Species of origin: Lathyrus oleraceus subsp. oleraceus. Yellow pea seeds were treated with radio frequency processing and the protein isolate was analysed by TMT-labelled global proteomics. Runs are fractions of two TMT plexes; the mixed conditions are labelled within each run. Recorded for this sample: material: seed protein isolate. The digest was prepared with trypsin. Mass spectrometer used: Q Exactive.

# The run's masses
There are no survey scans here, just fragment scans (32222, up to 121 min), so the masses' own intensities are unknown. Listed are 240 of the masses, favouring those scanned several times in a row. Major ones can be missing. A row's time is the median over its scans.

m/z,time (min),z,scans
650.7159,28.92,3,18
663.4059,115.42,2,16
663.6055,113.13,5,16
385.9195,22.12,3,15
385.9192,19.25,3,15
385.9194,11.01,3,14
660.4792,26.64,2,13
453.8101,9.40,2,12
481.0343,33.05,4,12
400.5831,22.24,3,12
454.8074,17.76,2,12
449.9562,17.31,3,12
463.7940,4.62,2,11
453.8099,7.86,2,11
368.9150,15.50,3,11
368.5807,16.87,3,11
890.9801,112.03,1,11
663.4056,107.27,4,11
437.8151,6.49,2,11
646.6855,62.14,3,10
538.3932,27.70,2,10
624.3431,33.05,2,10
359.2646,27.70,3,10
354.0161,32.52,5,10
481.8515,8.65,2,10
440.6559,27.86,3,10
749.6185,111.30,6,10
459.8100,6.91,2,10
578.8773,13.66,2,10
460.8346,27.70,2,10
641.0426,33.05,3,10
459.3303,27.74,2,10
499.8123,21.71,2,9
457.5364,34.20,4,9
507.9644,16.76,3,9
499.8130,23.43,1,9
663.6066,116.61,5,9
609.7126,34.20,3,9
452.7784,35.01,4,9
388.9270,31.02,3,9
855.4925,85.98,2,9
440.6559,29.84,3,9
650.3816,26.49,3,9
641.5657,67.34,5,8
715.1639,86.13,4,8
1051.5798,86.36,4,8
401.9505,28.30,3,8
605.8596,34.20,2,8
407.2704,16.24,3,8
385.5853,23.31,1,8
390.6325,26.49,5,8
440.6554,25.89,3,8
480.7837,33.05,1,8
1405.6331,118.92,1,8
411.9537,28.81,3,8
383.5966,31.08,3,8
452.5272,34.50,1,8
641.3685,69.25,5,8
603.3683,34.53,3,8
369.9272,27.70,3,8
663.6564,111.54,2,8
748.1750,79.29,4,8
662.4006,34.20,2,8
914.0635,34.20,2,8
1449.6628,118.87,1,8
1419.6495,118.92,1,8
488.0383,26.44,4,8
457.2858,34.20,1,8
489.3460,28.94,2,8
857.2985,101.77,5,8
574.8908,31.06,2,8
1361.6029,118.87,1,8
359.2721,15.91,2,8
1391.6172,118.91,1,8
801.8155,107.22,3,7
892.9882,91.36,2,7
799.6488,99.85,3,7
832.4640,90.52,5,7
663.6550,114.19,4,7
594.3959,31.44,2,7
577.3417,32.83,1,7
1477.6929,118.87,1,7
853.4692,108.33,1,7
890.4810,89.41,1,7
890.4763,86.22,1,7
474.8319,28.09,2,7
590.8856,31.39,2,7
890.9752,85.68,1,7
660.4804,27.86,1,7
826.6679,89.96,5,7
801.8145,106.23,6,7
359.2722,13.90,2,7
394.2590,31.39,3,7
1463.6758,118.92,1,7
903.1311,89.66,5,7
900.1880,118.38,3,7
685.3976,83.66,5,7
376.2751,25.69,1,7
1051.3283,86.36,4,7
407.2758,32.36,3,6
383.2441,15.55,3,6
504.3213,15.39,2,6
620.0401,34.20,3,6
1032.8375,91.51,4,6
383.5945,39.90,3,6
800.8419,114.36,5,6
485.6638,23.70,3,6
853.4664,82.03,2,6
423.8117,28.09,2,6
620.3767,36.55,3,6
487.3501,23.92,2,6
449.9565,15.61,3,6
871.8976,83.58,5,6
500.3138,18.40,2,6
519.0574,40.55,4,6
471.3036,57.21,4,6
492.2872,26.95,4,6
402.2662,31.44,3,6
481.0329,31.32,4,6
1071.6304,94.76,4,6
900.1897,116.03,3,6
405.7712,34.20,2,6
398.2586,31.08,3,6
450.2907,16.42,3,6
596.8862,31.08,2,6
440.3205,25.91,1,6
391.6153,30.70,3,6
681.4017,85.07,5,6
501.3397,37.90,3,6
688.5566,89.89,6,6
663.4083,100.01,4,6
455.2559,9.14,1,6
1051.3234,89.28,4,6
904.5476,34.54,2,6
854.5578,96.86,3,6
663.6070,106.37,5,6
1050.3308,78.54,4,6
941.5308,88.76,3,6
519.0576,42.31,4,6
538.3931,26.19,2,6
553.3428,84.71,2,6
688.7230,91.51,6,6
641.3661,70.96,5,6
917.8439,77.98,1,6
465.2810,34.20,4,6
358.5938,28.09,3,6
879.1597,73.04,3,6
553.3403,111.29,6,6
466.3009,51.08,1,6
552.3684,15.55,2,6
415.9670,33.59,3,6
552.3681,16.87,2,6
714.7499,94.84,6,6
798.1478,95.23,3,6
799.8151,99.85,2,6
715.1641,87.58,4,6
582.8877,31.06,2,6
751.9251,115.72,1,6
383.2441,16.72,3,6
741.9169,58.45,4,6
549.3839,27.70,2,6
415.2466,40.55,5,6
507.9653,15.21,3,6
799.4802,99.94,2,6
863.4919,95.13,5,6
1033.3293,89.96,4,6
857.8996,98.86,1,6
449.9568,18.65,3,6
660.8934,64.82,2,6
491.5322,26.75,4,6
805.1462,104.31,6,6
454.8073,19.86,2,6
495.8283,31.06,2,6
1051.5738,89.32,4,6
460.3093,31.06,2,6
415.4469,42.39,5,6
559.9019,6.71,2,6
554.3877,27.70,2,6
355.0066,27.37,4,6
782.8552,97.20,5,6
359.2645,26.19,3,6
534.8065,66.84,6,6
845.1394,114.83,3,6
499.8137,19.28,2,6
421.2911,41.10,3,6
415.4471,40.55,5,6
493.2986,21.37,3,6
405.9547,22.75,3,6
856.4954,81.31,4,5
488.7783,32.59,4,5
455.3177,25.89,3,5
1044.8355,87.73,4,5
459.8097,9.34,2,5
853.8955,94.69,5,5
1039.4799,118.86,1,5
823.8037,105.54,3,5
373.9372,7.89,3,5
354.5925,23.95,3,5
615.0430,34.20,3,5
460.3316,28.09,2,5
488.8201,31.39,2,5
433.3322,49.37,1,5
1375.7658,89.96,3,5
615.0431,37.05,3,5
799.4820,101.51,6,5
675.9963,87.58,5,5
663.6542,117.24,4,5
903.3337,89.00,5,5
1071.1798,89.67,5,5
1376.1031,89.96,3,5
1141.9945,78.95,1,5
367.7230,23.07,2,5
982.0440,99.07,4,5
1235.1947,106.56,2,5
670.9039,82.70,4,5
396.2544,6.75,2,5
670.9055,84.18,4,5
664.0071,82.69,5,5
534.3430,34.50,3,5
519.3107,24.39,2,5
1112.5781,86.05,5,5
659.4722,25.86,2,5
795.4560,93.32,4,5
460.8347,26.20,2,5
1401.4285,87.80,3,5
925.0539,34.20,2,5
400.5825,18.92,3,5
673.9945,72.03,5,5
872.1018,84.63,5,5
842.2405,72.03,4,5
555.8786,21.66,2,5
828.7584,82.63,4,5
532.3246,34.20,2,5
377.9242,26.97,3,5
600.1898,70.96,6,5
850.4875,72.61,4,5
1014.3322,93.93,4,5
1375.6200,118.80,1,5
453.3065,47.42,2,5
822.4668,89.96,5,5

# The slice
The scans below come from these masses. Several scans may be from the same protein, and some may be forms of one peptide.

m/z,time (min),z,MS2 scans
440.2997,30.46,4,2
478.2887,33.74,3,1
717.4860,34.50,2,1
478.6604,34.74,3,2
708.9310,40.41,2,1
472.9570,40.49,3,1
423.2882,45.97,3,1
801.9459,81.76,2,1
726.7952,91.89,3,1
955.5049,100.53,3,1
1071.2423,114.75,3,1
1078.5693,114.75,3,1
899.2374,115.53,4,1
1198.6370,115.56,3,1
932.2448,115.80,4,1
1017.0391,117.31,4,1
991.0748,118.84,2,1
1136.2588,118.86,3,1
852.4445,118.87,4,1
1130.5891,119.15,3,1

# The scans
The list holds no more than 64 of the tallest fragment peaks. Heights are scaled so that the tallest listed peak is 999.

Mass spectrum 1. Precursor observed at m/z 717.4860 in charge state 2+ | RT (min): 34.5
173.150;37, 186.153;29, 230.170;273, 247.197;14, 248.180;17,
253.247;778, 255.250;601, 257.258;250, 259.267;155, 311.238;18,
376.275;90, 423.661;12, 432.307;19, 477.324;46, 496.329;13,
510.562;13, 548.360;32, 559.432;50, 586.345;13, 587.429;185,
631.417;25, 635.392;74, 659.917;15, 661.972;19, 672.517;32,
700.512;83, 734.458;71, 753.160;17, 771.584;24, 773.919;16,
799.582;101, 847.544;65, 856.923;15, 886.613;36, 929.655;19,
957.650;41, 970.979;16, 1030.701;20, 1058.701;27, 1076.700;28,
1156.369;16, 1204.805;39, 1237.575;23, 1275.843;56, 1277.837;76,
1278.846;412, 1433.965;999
Sequences that fit:
  (tmt)-K(tmt)LVSATK(tmt) (high)
Assigned peaks:
| m/z | ion |
|---|---|
| 1433.965 | precursor |
| 230.170 | tag ion |
| 587.429 | b1 |
| 799.582 | b3 |
| 376.275 | y1 |
| 700.512 | b2 |
| 635.392 | y4 |
| 734.458 | y5 |
| 847.544 | y6 |
| 559.432 | a1 |
| 477.324 | y2 |
| 957.650 | b5 |
| 886.613 | b4 |
| 548.360 | y3 |
| 672.517 | a2 |
| 1058.701 | b6 |
| 771.584 | a3 |
| 1030.701 | a6 |
| 929.655 | a5 |

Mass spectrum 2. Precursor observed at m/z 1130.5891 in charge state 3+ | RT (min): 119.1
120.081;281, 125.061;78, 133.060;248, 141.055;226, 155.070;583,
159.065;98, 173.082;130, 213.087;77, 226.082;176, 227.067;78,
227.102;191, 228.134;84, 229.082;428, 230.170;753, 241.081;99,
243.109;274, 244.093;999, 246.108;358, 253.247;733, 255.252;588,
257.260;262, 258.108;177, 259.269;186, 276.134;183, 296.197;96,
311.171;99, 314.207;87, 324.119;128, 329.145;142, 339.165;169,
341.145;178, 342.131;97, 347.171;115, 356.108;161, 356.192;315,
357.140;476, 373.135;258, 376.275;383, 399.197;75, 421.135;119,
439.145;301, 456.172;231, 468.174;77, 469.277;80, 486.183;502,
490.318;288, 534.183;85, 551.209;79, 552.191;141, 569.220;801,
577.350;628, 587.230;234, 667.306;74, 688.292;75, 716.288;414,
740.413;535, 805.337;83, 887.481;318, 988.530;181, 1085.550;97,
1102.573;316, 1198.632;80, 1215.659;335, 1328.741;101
Sequences that fit:
  (ac)-ADQETFAFQAEINQLLSLIINTFYSNK(tmt) (high)
Assigned peaks:
| m/z | ion |
|---|---|
| 244.093 | int. DQ |
| 569.220 | b5-H2O |
| 230.170 | tag ion |
| 577.350 | y3 |
| 740.413 | y4 |
| 486.183 | b4 |
| 357.140 | b3 |
| 229.082 | b2 |
| 716.288 | b6-H2O |
| 376.275 | y1 |
| 1215.659 | y8 |
| 887.481 | y5 |
| 1102.573 | y7 |
| 356.192 | int. INQ |
| 490.318 | y2 |
| 120.081 | imm F |
| 243.109 | int. NQ |
| 373.135 | int. DQE |
| 587.230 | b5 |
| 276.134 | int. FQ |
| 988.530 | y6 |
| 258.108 | int. QE |
| 329.145 | a3 |
| 347.171 | int. AFQ |
| 1328.741 | y9 |
| 1085.550 | y7-NH3 |
| 296.197 | int. LLS-H2O |
| 314.207 | int. LLS |
| 228.134 | int. IN |
| 805.337 | b7 |
| 469.277 | int. INQL |
| 1198.632 | y8-NH3 |
| 468.174 | b4-H2O |

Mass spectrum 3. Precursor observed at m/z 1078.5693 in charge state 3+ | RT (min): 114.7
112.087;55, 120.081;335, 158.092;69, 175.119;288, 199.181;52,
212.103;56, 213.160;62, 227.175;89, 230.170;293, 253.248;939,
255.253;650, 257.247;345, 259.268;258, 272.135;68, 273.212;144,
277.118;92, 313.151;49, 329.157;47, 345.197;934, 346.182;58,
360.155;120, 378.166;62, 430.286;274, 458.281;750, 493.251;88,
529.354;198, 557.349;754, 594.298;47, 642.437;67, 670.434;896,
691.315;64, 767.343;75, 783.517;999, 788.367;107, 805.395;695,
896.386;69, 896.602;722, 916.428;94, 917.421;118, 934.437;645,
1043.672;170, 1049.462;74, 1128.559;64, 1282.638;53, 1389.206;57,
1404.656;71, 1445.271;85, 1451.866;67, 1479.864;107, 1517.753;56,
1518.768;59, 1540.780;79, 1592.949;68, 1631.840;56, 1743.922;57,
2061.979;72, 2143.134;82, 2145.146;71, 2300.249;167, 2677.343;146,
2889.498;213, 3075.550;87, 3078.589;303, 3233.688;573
Sequences that fit:
  (tmt)-DLVLLLFETALLTSGFSLDEPNTFGNR with a sodium ion in place of a proton (+21.982 Da) (unlocalised) (fairly high)
Assigned peaks:
| m/z | ion |
|---|---|
| 783.517 | b5 |
| 345.197 | b1 |
| 670.434 | b4 |
| 557.349 | b3 |
| 458.281 | b2 |
| 896.602 | b6 |
| 805.395 | y7 |
| 934.437 | y8 |
| 3233.688 | precursor |
| 120.081 | imm F |
| 230.170 | tag ion |
| 175.119 | y1 |
| 430.286 | a2 |
| 2889.498 | y26 |
| 529.354 | a3 |
| 1043.672 | b7 |
| 2300.249 | b19 |
| 2677.343 | y24 |
| 788.367 | y7-NH3 |
| 1479.864 | b11 |
| 916.428 | y8-H2O |
| 227.175 | int. LL |
| 493.251 | y4 |
| 1049.462 | y9 |
| 158.092 | y1-NH3 |
| 1592.949 | b12 |
| 272.135 | y2-NH3 |
| 642.437 | a4 |
| 1451.866 | a11 |
| 691.315 | y6-NH3 |
| 213.160 | int. LV |
| 346.182 | y3 |
| 212.103 | int. PN |
| 112.087 | imm R-NH3 |
| 1282.638 | y23^2 |
| 199.181 | int. LL-CO |
| 313.151 | int. PNT |
| 594.298 | y5 |
| 329.157 | y3-NH3 |

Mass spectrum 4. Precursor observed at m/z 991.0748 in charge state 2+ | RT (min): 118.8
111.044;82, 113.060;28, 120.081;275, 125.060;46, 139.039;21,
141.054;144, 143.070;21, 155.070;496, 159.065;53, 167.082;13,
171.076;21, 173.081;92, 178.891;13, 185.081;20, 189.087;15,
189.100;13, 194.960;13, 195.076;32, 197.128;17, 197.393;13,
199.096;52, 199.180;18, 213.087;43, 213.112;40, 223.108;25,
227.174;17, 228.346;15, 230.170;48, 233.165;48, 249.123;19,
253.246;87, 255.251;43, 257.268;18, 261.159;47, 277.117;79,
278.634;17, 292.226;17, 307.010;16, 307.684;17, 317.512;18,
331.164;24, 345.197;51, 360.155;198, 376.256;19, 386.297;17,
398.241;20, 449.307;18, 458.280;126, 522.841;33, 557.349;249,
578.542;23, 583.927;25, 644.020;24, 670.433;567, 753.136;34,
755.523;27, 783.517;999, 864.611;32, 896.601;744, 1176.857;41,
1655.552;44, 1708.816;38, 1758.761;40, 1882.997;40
Against scan 3, the neutral mass is about 1252.55 Da lighter. Recurring here: that scan's b1, b2, b3, b4, b5 and b6.
Sequences that fit:
  (tmt)-DLVLLLFETALLTSGF (medium)
Assigned peaks:
| m/z | ion |
|---|---|
| 783.517 | b5 |
| 896.601 | b6 |
| 670.433 | b4 |
| 120.081 | imm F |
| 557.349 | b3 |
| 458.280 | b2 |
| 277.117 | int. FE |
| 345.197 | b1 |
| 233.165 | int. LF-CO |
| 230.170 | tag ion |
| 261.159 | int. LF |
| 755.523 | a5 |
| 223.108 | y2 |
| 171.076 | int. TS-H2O |
| 249.123 | int. FE-CO |
| 199.180 | int. LL-CO |
| 227.174 | int. LL |
| 189.087 | int. TS |

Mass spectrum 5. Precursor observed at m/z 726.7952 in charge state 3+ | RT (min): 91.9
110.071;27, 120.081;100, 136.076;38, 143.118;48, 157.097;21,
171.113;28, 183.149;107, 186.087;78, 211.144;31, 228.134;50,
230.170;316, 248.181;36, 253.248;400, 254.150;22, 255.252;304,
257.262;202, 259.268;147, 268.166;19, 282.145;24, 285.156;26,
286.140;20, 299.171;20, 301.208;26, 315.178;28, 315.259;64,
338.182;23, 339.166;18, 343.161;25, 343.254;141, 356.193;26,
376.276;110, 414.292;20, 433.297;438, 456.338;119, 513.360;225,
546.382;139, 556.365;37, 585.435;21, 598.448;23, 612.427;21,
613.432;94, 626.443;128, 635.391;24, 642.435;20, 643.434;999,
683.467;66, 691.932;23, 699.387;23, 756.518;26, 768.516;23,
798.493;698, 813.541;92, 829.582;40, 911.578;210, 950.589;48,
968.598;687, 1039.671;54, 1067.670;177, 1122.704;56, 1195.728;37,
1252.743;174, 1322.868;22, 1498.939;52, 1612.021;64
Sequences that fit:
  (tmt)-ILGLGDLGVQGIGIPIGK(tmt) (high)
Assigned peaks:
| m/z | ion |
|---|---|
| 643.434 | y4 |
| 798.493 | b6 |
| 968.598 | b8 |
| 433.297 | y2 |
| 230.170 | tag ion |
| 513.360 | b3 |
| 911.578 | b7 |
| 1067.670 | b9 |
| 1252.743 | b11 |
| 343.254 | b1 |
| 546.382 | y3 |
| 626.443 | b4 |
| 456.338 | b2 |
| 376.276 | y1 |
| 183.149 | int. IP-CO |
| 813.541 | y6 |
| 186.087 | int. QG |
| 683.467 | b5 |
| 315.259 | a1 |
| 1039.671 | a9 |
| 228.134 | int. VQ |
| 143.118 | int. LG-CO |
| 950.589 | b8-H2O |
| 1195.728 | b10 |
| 211.144 | int. IP |
| 171.113 | int. LG |
| 356.193 | int. QGIG |
| 756.518 | y5 |
| 285.156 | int. GVQ |
| 343.161 | int. GLGD |
| 598.448 | a4 |
| 157.097 | int. GV |
| 299.171 | int. QGI |
| 286.140 | int. LGD |
| 268.166 | int. GIP |

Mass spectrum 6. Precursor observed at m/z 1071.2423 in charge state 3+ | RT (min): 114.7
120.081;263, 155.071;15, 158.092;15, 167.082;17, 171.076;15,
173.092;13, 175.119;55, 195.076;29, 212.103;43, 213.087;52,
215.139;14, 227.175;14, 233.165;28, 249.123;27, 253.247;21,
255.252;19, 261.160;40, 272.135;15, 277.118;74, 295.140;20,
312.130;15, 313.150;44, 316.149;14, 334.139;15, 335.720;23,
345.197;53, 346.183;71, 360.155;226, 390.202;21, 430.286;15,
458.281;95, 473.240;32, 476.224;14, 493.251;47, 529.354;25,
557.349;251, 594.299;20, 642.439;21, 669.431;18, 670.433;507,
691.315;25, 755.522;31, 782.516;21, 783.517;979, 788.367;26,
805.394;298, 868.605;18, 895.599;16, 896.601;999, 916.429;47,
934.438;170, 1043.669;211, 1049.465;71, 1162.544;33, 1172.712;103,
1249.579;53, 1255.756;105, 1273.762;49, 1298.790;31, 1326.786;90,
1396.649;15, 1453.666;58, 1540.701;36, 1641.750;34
Compared with scan 3, this peptide measures about 21.98 Da lighter. Recurring here: scan 3's b7, y1, y3, y4, y5, y7, y8 and y9.
Sequences that fit:
  (tmt)-DLVLLLFETALLTSGFSLDEPNTFGNR (high)
Assigned peaks:
| m/z | ion |
|---|---|
| 896.601 | b6 |
| 783.517 | b5 |
| 670.433 | b4 |
| 805.394 | y7 |
| 120.081 | imm F |
| 557.349 | b3 |
| 1043.669 | b7 |
| 934.438 | y8 |
| 1255.756 | b9-H2O |
| 1172.712 | b8 |
| 458.281 | b2 |
| 1326.786 | b10-H2O |
| 277.118 | int. FE |
| 346.183 | y3 |
| 1049.465 | y9 |
| 1453.666 | y13 |
| 175.119 | y1 |
| 1249.579 | y11 |
| 345.197 | b1 |
| 1273.762 | b9 |
| 916.429 | y8-H2O |
| 493.251 | y4 |
| 313.150 | int. PNT |
| 212.103 | int. PN |
| 261.160 | int. LF |
| 1540.701 | y14 |
| 1641.750 | y15 |
| 1162.544 | y10 |
| 755.522 | a5 |
| 233.165 | int. LF-CO |
| 249.123 | int. TF |
| 788.367 | y7-NH3 |
| 529.354 | a3 |
| 691.315 | y6-NH3 |
| 642.439 | a4 |
| 390.202 | int. LFE |
| 295.140 | int. PNT-H2O |
| 594.299 | y5 |
| 868.605 | a6 |
| 1396.649 | y12 |
| 430.286 | a2 |
| 272.135 | y2-NH3 |
| 158.092 | y1-NH3 |
| 227.175 | int. LL |
| 215.139 | int. LT |
| 476.224 | y4-NH3 |
| 316.149 | int. SLD |
| 173.092 | int. TA |

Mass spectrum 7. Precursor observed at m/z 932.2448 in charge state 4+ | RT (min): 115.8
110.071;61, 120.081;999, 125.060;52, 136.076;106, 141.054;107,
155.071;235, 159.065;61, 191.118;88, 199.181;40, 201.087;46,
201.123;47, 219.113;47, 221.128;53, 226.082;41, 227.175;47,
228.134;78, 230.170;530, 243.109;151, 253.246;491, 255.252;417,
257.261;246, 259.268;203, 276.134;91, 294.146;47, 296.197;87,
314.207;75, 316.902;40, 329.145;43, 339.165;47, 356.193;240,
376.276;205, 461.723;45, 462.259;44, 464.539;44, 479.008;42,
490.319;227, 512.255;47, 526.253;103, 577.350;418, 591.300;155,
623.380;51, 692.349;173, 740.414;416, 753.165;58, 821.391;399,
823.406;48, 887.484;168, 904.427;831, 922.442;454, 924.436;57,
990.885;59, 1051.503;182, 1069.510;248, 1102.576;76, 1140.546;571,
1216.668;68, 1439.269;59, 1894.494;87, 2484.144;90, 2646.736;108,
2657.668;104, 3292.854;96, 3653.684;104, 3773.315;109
Sequences that fit:
  (tmt)-MTETETFAFQAEINQLLSLIINTFYSNK(tmt) selected as M+1 (medium)
  (tmt)-MTETETFAFQAEIN(deam)QLLSLIINTFYSNK(tmt) (very low)
Assigned peaks, taking the likeliest candidate:
| m/z | ion |
|---|---|
| 120.081 | imm F |
| 904.427 | b6-H2O |
| 1140.546 | b8 |
| 230.170 | tag ion |
| 922.442 | b6 |
| 577.350 | y3 |
| 740.414 | y4 |
| 821.391 | b5 |
| 1069.510 | b7 |
| 356.193 | int. INQ |
| 490.319 | y2 |
| 376.276 | y1 |
| 1051.503 | b7-H2O |
| 692.349 | b4 |
| 887.484 | y5 |
| 591.300 | b3 |
| 243.109 | int. NQ |
| 136.076 | imm Y |
| 276.134 | int. FQ |
| 191.118 | int. FA-CO |
| 296.197 | int. LLS-H2O |
| 228.134 | int. IN |
| 1102.576 | y7 |
| 314.207 | int. LLS |
| 201.123 | int. LS |
| 219.113 | int. FA |
| 227.175 | int. LL |
| 201.087 | int. AE |
| 462.259 | b2 |
| 329.145 | int. QAE |
| 199.181 | int. LL-CO |

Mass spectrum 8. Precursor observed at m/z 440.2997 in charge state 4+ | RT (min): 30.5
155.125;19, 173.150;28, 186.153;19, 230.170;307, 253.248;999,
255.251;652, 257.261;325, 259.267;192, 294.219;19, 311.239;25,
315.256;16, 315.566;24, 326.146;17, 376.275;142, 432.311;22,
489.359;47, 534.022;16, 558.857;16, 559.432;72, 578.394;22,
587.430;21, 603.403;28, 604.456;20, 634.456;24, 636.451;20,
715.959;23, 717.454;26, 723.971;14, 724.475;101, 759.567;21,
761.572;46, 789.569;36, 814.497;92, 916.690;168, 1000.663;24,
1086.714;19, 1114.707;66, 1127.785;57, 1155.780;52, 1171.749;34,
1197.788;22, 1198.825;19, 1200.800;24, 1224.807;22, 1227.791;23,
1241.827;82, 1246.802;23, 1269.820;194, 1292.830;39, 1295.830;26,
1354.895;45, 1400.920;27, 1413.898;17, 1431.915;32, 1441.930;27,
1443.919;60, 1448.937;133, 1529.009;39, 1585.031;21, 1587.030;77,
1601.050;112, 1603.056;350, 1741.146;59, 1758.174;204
Sequences that fit:
  (tmt)-K(tmt)K(tmt)PNNIK(tmt) (high)
Assigned peaks:
| m/z | ion |
|---|---|
| 230.170 | tag ion |
| 1758.174 | precursor |
| 1269.820 | b5 |
| 916.690 | a2 |
| 376.275 | y1 |
| 814.497 | y5 |
| 1241.827 | a5 |
| 559.432 | a1 |
| 1127.785 | a4 |
| 1155.780 | b4 |
| 489.359 | y2 |
| 1171.749 | y6 |
| 603.403 | y3 |
| 315.566 | b2^3 |
| 578.394 | b4^2 |
| 587.430 | b1 |
| 294.219 | b1^2 |

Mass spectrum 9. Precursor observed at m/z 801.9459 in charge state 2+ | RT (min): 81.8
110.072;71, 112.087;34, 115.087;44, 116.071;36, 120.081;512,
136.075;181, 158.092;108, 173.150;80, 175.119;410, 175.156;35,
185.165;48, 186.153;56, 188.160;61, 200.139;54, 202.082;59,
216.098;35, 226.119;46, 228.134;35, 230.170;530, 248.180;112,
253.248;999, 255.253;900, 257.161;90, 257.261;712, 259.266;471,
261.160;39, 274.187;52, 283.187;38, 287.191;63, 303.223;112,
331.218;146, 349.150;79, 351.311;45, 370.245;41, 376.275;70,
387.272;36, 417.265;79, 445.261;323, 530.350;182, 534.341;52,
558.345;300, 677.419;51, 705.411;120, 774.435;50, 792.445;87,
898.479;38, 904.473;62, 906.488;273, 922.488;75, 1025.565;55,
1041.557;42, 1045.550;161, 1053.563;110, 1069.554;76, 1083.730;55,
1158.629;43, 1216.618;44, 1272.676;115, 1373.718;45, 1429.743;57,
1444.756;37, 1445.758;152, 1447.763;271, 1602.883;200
Sequences that fit:
  (tmt)-SQLFSNSYAK(tmt) (low)
  (tmt)-SQLFSNYSAK(tmt) (very low)
Assigned peaks, taking the likeliest candidate:
| m/z | ion |
|---|---|
| 230.170 | tag ion |
| 120.081 | imm F |
| 445.261 | b2 |
| 558.345 | b3 |
| 906.488 | b6 |
| 1602.883 | precursor |
| 530.350 | a3 |
| 136.075 | imm Y |
| 1045.550 | y7 |
| 705.411 | b4 |
| 792.445 | b5 |
| 349.150 | int. FSN |
| 417.265 | a2 |
| 376.275 | y1 |
| 677.419 | a4 |
| 774.435 | b5-H2O |
| 1158.629 | y8 |
| 898.479 | y6 |

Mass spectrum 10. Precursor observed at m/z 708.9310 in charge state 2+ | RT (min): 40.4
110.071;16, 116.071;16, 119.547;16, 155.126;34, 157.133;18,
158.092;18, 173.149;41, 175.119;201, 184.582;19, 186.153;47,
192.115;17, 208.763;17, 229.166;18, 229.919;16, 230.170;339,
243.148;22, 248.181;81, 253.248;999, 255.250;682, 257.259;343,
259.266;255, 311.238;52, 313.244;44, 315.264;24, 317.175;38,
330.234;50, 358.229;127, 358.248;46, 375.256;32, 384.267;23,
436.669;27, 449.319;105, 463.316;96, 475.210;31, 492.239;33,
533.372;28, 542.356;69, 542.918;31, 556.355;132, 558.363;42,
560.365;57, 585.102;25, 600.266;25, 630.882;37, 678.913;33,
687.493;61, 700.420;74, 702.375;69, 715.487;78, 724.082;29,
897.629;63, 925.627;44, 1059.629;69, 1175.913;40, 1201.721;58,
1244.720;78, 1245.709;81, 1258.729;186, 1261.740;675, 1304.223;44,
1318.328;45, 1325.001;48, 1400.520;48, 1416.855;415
Sequences that fit:
  (tmt)-QK(tmt)PIWMR (fairly high)
Assigned peaks:
| m/z | ion |
|---|---|
| 1416.855 | precursor |
| 230.170 | tag ion |
| 175.119 | y1 |
| 556.355 | b5^2 |
| 358.229 | b1 |
| 463.316 | b4^2 |
| 715.487 | b2 |
| 700.420 | precursor-NH3^2 |
| 1059.629 | y6 |
| 702.375 | y5 |
| 897.629 | a4 |
| 687.493 | a2 |
| 330.234 | a1 |
| 925.627 | b4 |
| 492.239 | y3 |
| 475.210 | y3-NH3 |
| 158.092 | y1-NH3 |

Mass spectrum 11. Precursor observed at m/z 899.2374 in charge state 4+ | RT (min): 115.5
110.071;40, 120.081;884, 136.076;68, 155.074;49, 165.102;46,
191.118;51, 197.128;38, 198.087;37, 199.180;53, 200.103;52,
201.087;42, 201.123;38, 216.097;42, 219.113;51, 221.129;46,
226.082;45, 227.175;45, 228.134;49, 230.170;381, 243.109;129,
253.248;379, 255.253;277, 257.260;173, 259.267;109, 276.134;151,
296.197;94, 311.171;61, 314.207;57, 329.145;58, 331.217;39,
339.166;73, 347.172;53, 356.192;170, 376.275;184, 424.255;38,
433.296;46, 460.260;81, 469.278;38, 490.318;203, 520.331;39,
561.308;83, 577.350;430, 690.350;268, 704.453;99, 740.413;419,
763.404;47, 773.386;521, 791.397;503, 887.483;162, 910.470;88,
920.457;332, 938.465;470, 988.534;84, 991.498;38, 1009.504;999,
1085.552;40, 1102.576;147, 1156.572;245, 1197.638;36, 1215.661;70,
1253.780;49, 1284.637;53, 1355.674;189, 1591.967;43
Sequences that fit:
  (tmt)-TETETFAFQAEINQLLSLIINTFYSNK(tmt) (high)
Assigned peaks:
| m/z | ion |
|---|---|
| 1009.504 | b7 |
| 120.081 | imm F |
| 773.386 | b5-H2O |
| 791.397 | b5 |
| 938.465 | b6 |
| 577.350 | y3 |
| 740.413 | y4 |
| 230.170 | tag ion |
| 920.457 | b6-H2O |
| 690.350 | b4 |
| 1156.572 | b8 |
| 490.318 | y2 |
| 1355.674 | b10 |
| 376.275 | y1 |
| 356.192 | int. INQ |
| 887.483 | y5 |
| 276.134 | int. FQ |
| 1102.576 | y7 |
| 243.109 | int. NQ |
| 296.197 | int. LLS-H2O |
| 910.470 | a6 |
| 988.534 | y6 |
| 561.308 | b3 |
| 460.260 | b2 |
| 1215.661 | y8 |
| 136.076 | imm Y |
| 329.145 | int. QAE |
| 314.207 | int. LLS |
| 347.172 | int. AFQ |
| 199.180 | int. LL-CO |
| 1284.637 | b9 |
| 200.103 | int. QA |
| 191.118 | int. FA-CO |
| 219.113 | int. FA |
| 228.134 | int. IN |
| 763.404 | a5 |
| 227.175 | int. LL |
| 201.087 | int. AE |
| 216.097 | int. NT |
| 1085.552 | y7-NH3 |
| 331.217 | b1 |
| 991.498 | b7-H2O |
| 469.278 | int. INQL |
| 201.123 | int. LS |
| 198.087 | int. NT-H2O |
| 1197.638 | y8-H2O |

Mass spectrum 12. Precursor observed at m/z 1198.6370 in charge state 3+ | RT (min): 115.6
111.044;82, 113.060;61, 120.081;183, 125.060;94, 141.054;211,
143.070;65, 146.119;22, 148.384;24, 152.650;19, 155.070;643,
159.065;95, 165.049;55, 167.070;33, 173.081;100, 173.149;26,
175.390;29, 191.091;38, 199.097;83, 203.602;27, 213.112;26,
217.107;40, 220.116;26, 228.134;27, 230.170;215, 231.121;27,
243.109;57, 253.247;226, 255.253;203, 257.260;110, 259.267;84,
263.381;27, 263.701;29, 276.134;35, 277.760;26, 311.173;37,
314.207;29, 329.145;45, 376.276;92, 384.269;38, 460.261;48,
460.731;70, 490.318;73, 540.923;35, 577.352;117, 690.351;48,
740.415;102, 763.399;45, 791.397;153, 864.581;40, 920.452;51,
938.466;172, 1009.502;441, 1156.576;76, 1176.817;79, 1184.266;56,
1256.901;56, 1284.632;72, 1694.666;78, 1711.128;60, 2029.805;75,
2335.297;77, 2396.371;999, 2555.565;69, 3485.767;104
Same neutral mass as scan 11, in a different charge state and at about the same time. Recurring here: that scan's b6, b7, b8, b9, y1, y2, y3 and y4.
Sequences that fit:
  (tmt)-TETETFAFQAEINQLLSLIINTFYSNK(tmt) (fairly high)
Assigned peaks:
| m/z | ion |
|---|---|
| 1009.502 | b7 |
| 230.170 | tag ion |
| 120.081 | imm F |
| 938.466 | b6 |
| 791.397 | b5 |
| 577.352 | y3 |
| 740.415 | y4 |
| 376.276 | y1 |
| 1156.576 | b8 |
| 490.318 | y2 |
| 1284.632 | b9 |
| 920.452 | b6-H2O |
| 460.261 | b2 |
| 690.351 | b4 |
| 329.145 | int. QAE |
| 763.399 | a5 |
| 314.207 | int. LLS |

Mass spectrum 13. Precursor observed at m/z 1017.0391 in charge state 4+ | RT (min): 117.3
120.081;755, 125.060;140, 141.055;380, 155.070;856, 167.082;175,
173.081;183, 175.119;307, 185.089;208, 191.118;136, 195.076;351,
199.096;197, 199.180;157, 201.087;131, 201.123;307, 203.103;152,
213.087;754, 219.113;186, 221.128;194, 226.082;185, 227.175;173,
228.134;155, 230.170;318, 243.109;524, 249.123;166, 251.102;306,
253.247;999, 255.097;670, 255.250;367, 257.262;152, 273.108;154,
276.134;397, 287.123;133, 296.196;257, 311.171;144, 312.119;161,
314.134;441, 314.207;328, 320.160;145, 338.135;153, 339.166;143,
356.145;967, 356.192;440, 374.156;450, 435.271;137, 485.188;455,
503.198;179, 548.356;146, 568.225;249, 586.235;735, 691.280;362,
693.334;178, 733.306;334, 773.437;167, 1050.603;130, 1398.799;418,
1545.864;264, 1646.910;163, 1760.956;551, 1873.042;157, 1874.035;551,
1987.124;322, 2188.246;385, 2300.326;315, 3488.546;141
Sequences that fit:
  (ac)-TETETFAFQAEINQLLSLIINTFYSNK(tmt)EIFLR (fairly high)
Assigned peaks:
| m/z | ion |
|---|---|
| 356.145 | b3-H2O |
| 120.081 | imm F |
| 586.235 | b5-H2O |
| 255.097 | b2-H2O |
| 1760.956 | y12 |
| 1874.035 | y13 |
| 243.109 | int. NQ |
| 485.188 | b4-H2O |
| 374.156 | b3 |
| 356.192 | int. INQ |
| 1398.799 | y9 |
| 276.134 | int. FQ |
| 733.306 | b6-H2O |
| 314.207 | int. LLS |
| 1987.124 | y14 |
| 230.170 | tag ion |
| 2300.326 | y17 |
| 201.123 | int. LS |
| 175.119 | y1 |
| 251.102 | int. YS |
| 1545.864 | y10 |
| 296.196 | int. LLS-H2O |
| 221.128 | int. TF-CO |
| 219.113 | int. FA |
| 503.198 | b4 |
| 227.175 | int. LL |
| 773.437 | y10^2 |
| 249.123 | int. TF |
| 1646.910 | y11 |
| 199.180 | int. LL-CO |
| 228.134 | int. IN |
| 273.108 | b2 |
| 548.356 | y4 |
| 320.160 | int. TFA |
| 435.271 | y3 |
| 191.118 | int. FA-CO |
| 201.087 | int. AE |
| 1050.603 | y15^2 |

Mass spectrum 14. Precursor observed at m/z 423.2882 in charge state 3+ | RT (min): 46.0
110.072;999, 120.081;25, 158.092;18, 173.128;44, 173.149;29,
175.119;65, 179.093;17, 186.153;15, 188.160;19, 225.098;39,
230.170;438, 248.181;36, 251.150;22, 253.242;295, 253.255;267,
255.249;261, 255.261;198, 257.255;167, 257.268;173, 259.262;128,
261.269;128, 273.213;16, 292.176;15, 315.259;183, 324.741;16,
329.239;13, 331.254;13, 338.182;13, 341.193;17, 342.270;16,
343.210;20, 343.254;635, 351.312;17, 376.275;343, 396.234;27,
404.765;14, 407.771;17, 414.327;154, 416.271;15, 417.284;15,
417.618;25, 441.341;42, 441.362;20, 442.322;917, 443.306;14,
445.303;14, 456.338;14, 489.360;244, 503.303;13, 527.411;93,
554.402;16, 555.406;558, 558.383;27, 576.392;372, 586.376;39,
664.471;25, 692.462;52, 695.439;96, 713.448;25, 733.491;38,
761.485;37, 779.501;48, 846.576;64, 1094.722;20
Sequences that fit:
  (tmt)-LVLHSLK(tmt) (high)
Assigned peaks:
| m/z | ion |
|---|---|
| 110.072 | imm H |
| 442.322 | b2 |
| 343.254 | b1 |
| 555.406 | b3 |
| 230.170 | tag ion |
| 576.392 | y3 |
| 376.275 | y1 |
| 489.360 | y2 |
| 315.259 | a1 |
| 414.327 | a2 |
| 695.439 | y4-H2O |
| 527.411 | a3 |
| 692.462 | b4 |
| 779.501 | b5 |
| 225.098 | int. HS |
| 761.485 | b5-H2O |
| 558.383 | y3-H2O |
| 664.471 | a4 |
| 713.448 | y4 |
| 251.150 | int. LH |
| 417.284 | precursor-H2O^3 |
| 404.765 | y5-H2O^2 |
| 338.182 | int. LHS |

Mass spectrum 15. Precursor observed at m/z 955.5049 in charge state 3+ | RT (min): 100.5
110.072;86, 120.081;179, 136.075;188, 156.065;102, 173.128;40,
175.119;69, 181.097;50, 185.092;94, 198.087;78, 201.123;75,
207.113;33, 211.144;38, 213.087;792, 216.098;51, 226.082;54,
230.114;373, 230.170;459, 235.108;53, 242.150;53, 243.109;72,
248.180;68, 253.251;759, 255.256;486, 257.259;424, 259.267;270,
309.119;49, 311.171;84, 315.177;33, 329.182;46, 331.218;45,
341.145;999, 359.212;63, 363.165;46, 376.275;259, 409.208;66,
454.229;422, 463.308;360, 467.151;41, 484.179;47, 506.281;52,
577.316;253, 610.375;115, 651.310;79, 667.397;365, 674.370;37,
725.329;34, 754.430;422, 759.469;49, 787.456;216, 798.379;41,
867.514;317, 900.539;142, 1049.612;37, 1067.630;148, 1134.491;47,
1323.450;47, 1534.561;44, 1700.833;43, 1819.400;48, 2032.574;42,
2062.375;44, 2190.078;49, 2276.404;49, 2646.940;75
Sequences that fit: not identified

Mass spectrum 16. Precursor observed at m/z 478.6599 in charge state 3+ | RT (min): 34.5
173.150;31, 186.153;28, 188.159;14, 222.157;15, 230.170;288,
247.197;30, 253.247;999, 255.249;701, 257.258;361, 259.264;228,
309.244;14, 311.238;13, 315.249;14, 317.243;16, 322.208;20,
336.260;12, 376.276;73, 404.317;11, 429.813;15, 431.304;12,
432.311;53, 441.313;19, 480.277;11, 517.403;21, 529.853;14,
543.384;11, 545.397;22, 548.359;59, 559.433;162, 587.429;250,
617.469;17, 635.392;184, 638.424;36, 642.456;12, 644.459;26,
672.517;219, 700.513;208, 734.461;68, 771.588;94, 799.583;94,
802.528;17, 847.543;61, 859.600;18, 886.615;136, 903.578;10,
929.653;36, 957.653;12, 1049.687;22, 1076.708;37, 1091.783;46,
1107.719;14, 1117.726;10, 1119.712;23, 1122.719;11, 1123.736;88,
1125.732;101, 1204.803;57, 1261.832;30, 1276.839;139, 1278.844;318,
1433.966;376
The same neutral mass as scan 1, at another charge and at about the same time. The peaks in common include scan 1's b3, b4, b5, y1, y3, y4, y5 and y6.
Sequences that fit:
  (tmt)-K(tmt)LVSATK(tmt) (high)
Assigned peaks:
| m/z | ion |
|---|---|
| 1433.966 | precursor |
| 230.170 | tag ion |
| 587.429 | b1 |
| 672.517 | a2 |
| 700.513 | b2 |
| 635.392 | y4 |
| 559.433 | a1 |
| 886.615 | b4 |
| 771.588 | a3 |
| 799.583 | b3 |
| 376.276 | y1 |
| 734.461 | y5 |
| 847.543 | y6 |
| 548.359 | y3 |
| 929.653 | a5 |
| 529.853 | b6^2 |
| 957.653 | b5 |

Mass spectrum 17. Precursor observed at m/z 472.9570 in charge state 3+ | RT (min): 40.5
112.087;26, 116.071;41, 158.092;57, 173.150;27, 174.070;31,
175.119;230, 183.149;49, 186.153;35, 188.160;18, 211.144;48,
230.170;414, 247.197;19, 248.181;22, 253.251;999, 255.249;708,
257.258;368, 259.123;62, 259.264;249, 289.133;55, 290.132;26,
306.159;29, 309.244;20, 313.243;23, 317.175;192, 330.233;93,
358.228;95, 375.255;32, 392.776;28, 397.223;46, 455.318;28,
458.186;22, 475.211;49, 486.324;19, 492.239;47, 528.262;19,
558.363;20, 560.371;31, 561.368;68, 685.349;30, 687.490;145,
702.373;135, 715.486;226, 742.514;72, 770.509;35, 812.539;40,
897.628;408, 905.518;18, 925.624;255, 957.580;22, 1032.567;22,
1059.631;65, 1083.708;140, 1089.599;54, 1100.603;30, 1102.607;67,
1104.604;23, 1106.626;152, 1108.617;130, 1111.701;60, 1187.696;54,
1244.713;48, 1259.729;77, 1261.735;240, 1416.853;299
The same neutral mass as scan 10, in a different charge state and at about the same time. Recurring here: that scan's b1, b2, b4, y1, y3, y5 and y6.
Sequences that fit:
  (tmt)-QK(tmt)PIWMR (high)
Assigned peaks:
| m/z | ion |
|---|---|
| 230.170 | tag ion |
| 897.628 | a4 |
| 1416.853 | precursor |
| 925.624 | b4 |
| 175.119 | y1 |
| 715.486 | b2 |
| 687.490 | a2 |
| 1083.708 | a5 |
| 702.373 | y5 |
| 358.228 | b1 |
| 330.233 | a1 |
| 1059.631 | y6 |
| 1111.701 | b5 |
| 158.092 | y1-NH3 |
| 289.133 | y2-NH3 |
| 475.211 | y3-NH3 |
| 492.239 | y3 |
| 397.223 | int. PIW |
| 812.539 | b3 |
| 685.349 | y5-NH3 |
| 306.159 | y2 |
| 112.087 | imm R-NH3 |
| 528.262 | int. PIWM |

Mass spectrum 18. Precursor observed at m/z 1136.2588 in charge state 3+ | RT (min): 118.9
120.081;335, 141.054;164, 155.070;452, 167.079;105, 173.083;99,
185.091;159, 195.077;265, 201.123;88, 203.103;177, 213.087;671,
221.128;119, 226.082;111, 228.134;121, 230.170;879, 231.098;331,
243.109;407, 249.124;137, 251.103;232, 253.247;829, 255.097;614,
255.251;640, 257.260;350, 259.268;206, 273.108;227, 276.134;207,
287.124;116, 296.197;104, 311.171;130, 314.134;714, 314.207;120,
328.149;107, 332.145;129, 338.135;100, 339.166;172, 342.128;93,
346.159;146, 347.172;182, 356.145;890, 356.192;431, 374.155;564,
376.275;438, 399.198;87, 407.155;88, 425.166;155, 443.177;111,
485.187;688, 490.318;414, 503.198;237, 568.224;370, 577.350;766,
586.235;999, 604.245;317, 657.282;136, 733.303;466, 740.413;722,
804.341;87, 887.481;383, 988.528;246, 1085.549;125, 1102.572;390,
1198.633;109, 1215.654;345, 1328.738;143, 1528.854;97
Against scan 12, this peptide measures about 187.13 Da lighter. Shared peaks include that scan's y1, y2, y3 and y4.
Sequences that fit:
  (ac)-TETETFAFQAEINQLLSLIINTFYSNK(tmt) (high)
Assigned peaks:
| m/z | ion |
|---|---|
| 586.235 | b5-H2O |
| 356.145 | b3-H2O |
| 230.170 | tag ion |
| 577.350 | y3 |
| 740.413 | y4 |
| 314.134 | int. TET-H2O |
| 485.187 | b4-H2O |
| 213.087 | int. ET-H2O |
| 255.097 | b2-H2O |
| 374.155 | b3 |
| 733.303 | b6-H2O |
| 376.275 | y1 |
| 356.192 | int. INQ |
| 490.318 | y2 |
| 243.109 | int. NQ |
| 1102.572 | y7 |
| 887.481 | y5 |
| 1215.654 | y8 |
| 120.081 | imm F |
| 231.098 | int. ET |
| 604.245 | b5 |
| 988.528 | y6 |
| 503.198 | b4 |
| 251.103 | int. YS |
| 273.108 | b2 |
| 276.134 | int. FQ |
| 347.172 | int. AFQ |
| 203.103 | int. ET-CO |
| 346.159 | a3 |
| 1328.738 | y9 |
| 249.124 | int. TF |
| 332.145 | int. TET |
| 1085.549 | y7-NH3 |
| 228.134 | int. IN |
| 314.207 | int. LLS |
| 221.128 | int. TF-CO |
| 1198.633 | y8-NH3 |
| 296.197 | int. LLS-H2O |
| 1528.854 | y11 |
| 201.123 | int. LS |
| 804.341 | b7-H2O |

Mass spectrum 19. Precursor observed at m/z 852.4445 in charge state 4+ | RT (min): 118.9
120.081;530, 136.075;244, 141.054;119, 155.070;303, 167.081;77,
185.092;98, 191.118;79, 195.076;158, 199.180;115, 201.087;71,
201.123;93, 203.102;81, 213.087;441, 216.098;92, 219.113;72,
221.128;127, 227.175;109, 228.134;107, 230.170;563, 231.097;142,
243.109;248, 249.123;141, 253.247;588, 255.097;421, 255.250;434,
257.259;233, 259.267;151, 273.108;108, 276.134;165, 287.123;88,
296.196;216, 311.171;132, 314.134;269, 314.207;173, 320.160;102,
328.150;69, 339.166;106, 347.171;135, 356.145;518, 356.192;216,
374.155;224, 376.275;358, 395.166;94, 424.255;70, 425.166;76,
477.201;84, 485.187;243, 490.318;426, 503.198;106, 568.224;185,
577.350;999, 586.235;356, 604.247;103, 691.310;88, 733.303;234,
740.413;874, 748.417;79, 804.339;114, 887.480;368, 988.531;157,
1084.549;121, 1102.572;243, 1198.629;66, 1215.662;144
The same neutral mass as scan 18, at another charge and at about the same time. The peaks in common include that scan's y1, y2, y3, y4, y5, y6, y7 and y8.
Sequences that fit:
  (ac)-TETETFAFQAEINQLLSLIINTFYSNK(tmt) (fairly high)
Assigned peaks:
| m/z | ion |
|---|---|
| 577.350 | y3 |
| 740.413 | y4 |
| 230.170 | tag ion |
| 120.081 | imm F |
| 356.145 | b3-H2O |
| 213.087 | int. ET-H2O |
| 490.318 | y2 |
| 255.097 | b2-H2O |
| 887.480 | y5 |
| 376.275 | y1 |
| 586.235 | b5-H2O |
| 243.109 | int. NQ |
| 136.075 | imm Y |
| 1102.572 | y7 |
| 485.187 | b4-H2O |
| 733.303 | b6-H2O |
| 374.155 | b3 |
| 296.196 | int. LLS-H2O |
| 356.192 | int. INQ |
| 314.207 | int. LLS |
| 276.134 | int. FQ |
| 988.531 | y6 |
| 1215.662 | y8 |
| 231.097 | int. ET |
| 249.123 | int. TF |
| 347.171 | int. AFQ |
| 221.128 | int. TF-CO |
| 199.180 | int. LL-CO |
| 804.339 | b7-H2O |
| 227.175 | int. LL |
| 273.108 | b2 |
| 228.134 | int. IN |
| 503.198 | b4 |
| 604.247 | b5 |
| 320.160 | int. TFA |
| 201.123 | int. LS |
| 216.098 | int. NT |
| 203.102 | int. ET-CO |
| 191.118 | int. FA-CO |
| 219.113 | int. FA |
| 201.087 | int. AE |
| 1198.629 | y8-NH3 |

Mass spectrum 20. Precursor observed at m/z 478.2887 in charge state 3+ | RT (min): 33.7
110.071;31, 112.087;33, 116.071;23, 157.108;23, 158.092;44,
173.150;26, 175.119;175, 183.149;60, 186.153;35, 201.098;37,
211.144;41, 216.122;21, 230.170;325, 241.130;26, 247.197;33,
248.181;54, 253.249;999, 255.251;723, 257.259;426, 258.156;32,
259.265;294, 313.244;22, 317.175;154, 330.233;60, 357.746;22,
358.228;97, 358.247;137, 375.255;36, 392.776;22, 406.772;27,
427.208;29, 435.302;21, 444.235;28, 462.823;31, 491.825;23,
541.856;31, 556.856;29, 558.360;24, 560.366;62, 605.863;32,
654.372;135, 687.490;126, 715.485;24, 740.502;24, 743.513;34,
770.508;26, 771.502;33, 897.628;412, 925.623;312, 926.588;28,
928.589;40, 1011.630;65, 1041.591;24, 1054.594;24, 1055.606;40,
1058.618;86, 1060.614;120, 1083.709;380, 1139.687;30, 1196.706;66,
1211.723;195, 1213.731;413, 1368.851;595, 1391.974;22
Compared with scan 17, this peptide measures about 16.00 Da heavier. Shared peaks include scan 17's b1, b2, b4 and y1.
Sequences that fit:
  (tmt)-QK(tmt)PIWM(ox)R (fairly high)
Assigned peaks:
| m/z | ion |
|---|---|
| 897.628 | a4 |
| 230.170 | tag ion |
| 925.623 | b4 |
| 175.119 | y1 |
| 358.247 | b2^2 |
| 654.372 | y5-CH4SO |
| 687.490 | a2 |
| 358.228 | b1 |
| 1011.630 | y6-CH4SO |
| 330.233 | a1 |
| 158.092 | y1-NH3 |
| 112.087 | imm R-NH3 |
| 258.156 | y2-CH4SO |
| 444.235 | y3-CH4SO |
| 406.772 | b3^2 |
| 715.485 | b2 |
| 157.108 | y1-H2O |

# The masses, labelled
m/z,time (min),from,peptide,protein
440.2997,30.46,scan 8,(tmt)-K(tmt)K(tmt)PNNIK(tmt),Histidine kinase/HSP90-like ATPase domain-containing protein (A0A9D5AIS4)
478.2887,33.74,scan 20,(tmt)-QK(tmt)PIWM(ox)R,Histidine kinase/HSP90-like ATPase domain-containing protein (A0A9D5AIS4)
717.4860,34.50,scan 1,(tmt)-K(tmt)LVSATK(tmt),Histidine kinase/HSP90-like ATPase domain-containing protein (A0A9D5AIS4)
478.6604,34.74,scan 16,(tmt)-K(tmt)LVSATK(tmt),Histidine kinase/HSP90-like ATPase domain-containing protein (A0A9D5AIS4)
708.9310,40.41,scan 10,(tmt)-QK(tmt)PIWMR,Histidine kinase/HSP90-like ATPase domain-containing protein (A0A9D5AIS4)
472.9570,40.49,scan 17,(tmt)-QK(tmt)PIWMR,Histidine kinase/HSP90-like ATPase domain-containing protein (A0A9D5AIS4)
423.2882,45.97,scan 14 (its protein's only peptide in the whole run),(tmt)-LVLHSLK(tmt),MPN domain-containing protein (A0A9D4Y6M4) (rests on one peptide)
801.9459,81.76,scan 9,(tmt)-SQLFSNSYAK(tmt) (uncertain),-
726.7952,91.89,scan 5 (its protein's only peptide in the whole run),(tmt)-ILGLGDLGVQGIGIPIGK(tmt),Malic enzyme (A0A9D4XN54) (rests on one peptide)
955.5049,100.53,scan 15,no label,-
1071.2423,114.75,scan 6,(tmt)-DLVLLLFETALLTSGFSLDEPNTFGNR,Histidine kinase/HSP90-like ATPase domain-containing protein (A0A9D5AIS4)
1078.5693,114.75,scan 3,(tmt)-DLVLLLFETALLTSGFSLDEPNTFGNR + a sodium ion in place of a proton (+21.982 Da) (site open),Histidine kinase/HSP90-like ATPase domain-containing protein (A0A9D5AIS4)
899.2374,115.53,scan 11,(tmt)-TETETFAFQAEINQLLSLIINTFYSNK(tmt),Histidine kinase/HSP90-like ATPase domain-containing protein (A0A9D5AIS4)
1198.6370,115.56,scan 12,(tmt)-TETETFAFQAEINQLLSLIINTFYSNK(tmt),Histidine kinase/HSP90-like ATPase domain-containing protein (A0A9D5AIS4)
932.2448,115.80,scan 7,(tmt)-MTETETFAFQAEINQLLSLIINTFYSNK(tmt) selected as M+1 (uncertain),Histidine kinase/HSP90-like ATPase domain-containing protein (A0A9D5AIS4)
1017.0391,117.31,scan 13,(ac)-TETETFAFQAEINQLLSLIINTFYSNK(tmt)EIFLR,Histidine kinase/HSP90-like ATPase domain-containing protein (A0A9D5AIS4)
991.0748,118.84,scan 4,(tmt)-DLVLLLFETALLTSGF (uncertain),"Histidine kinase/HSP90-like ATPase domain-containing protein (A0A9D5AIS4), if the peptide is right"
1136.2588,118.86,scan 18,(ac)-TETETFAFQAEINQLLSLIINTFYSNK(tmt),Histidine kinase/HSP90-like ATPase domain-containing protein (A0A9D5AIS4)
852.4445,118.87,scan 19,(ac)-TETETFAFQAEINQLLSLIINTFYSNK(tmt),Histidine kinase/HSP90-like ATPase domain-containing protein (A0A9D5AIS4)
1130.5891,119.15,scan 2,(ac)-ADQETFAFQAEINQLLSLIINTFYSNK(tmt),a variant or close relative of Histidine kinase/HSP90-like ATPase domain-containing protein (A0A9D5AIS4)

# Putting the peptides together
- Scans 1, 2, 3, 6, 7, 8, 10, 11, 12, 13, 16, 17, 18, 19 and 20: 8 peptides of Histidine kinase/HSP90-like ATPase domain-containing protein (KIW84_054678, A0A9D5AIS4) or of its close relatives. Scan 4 may belong here too.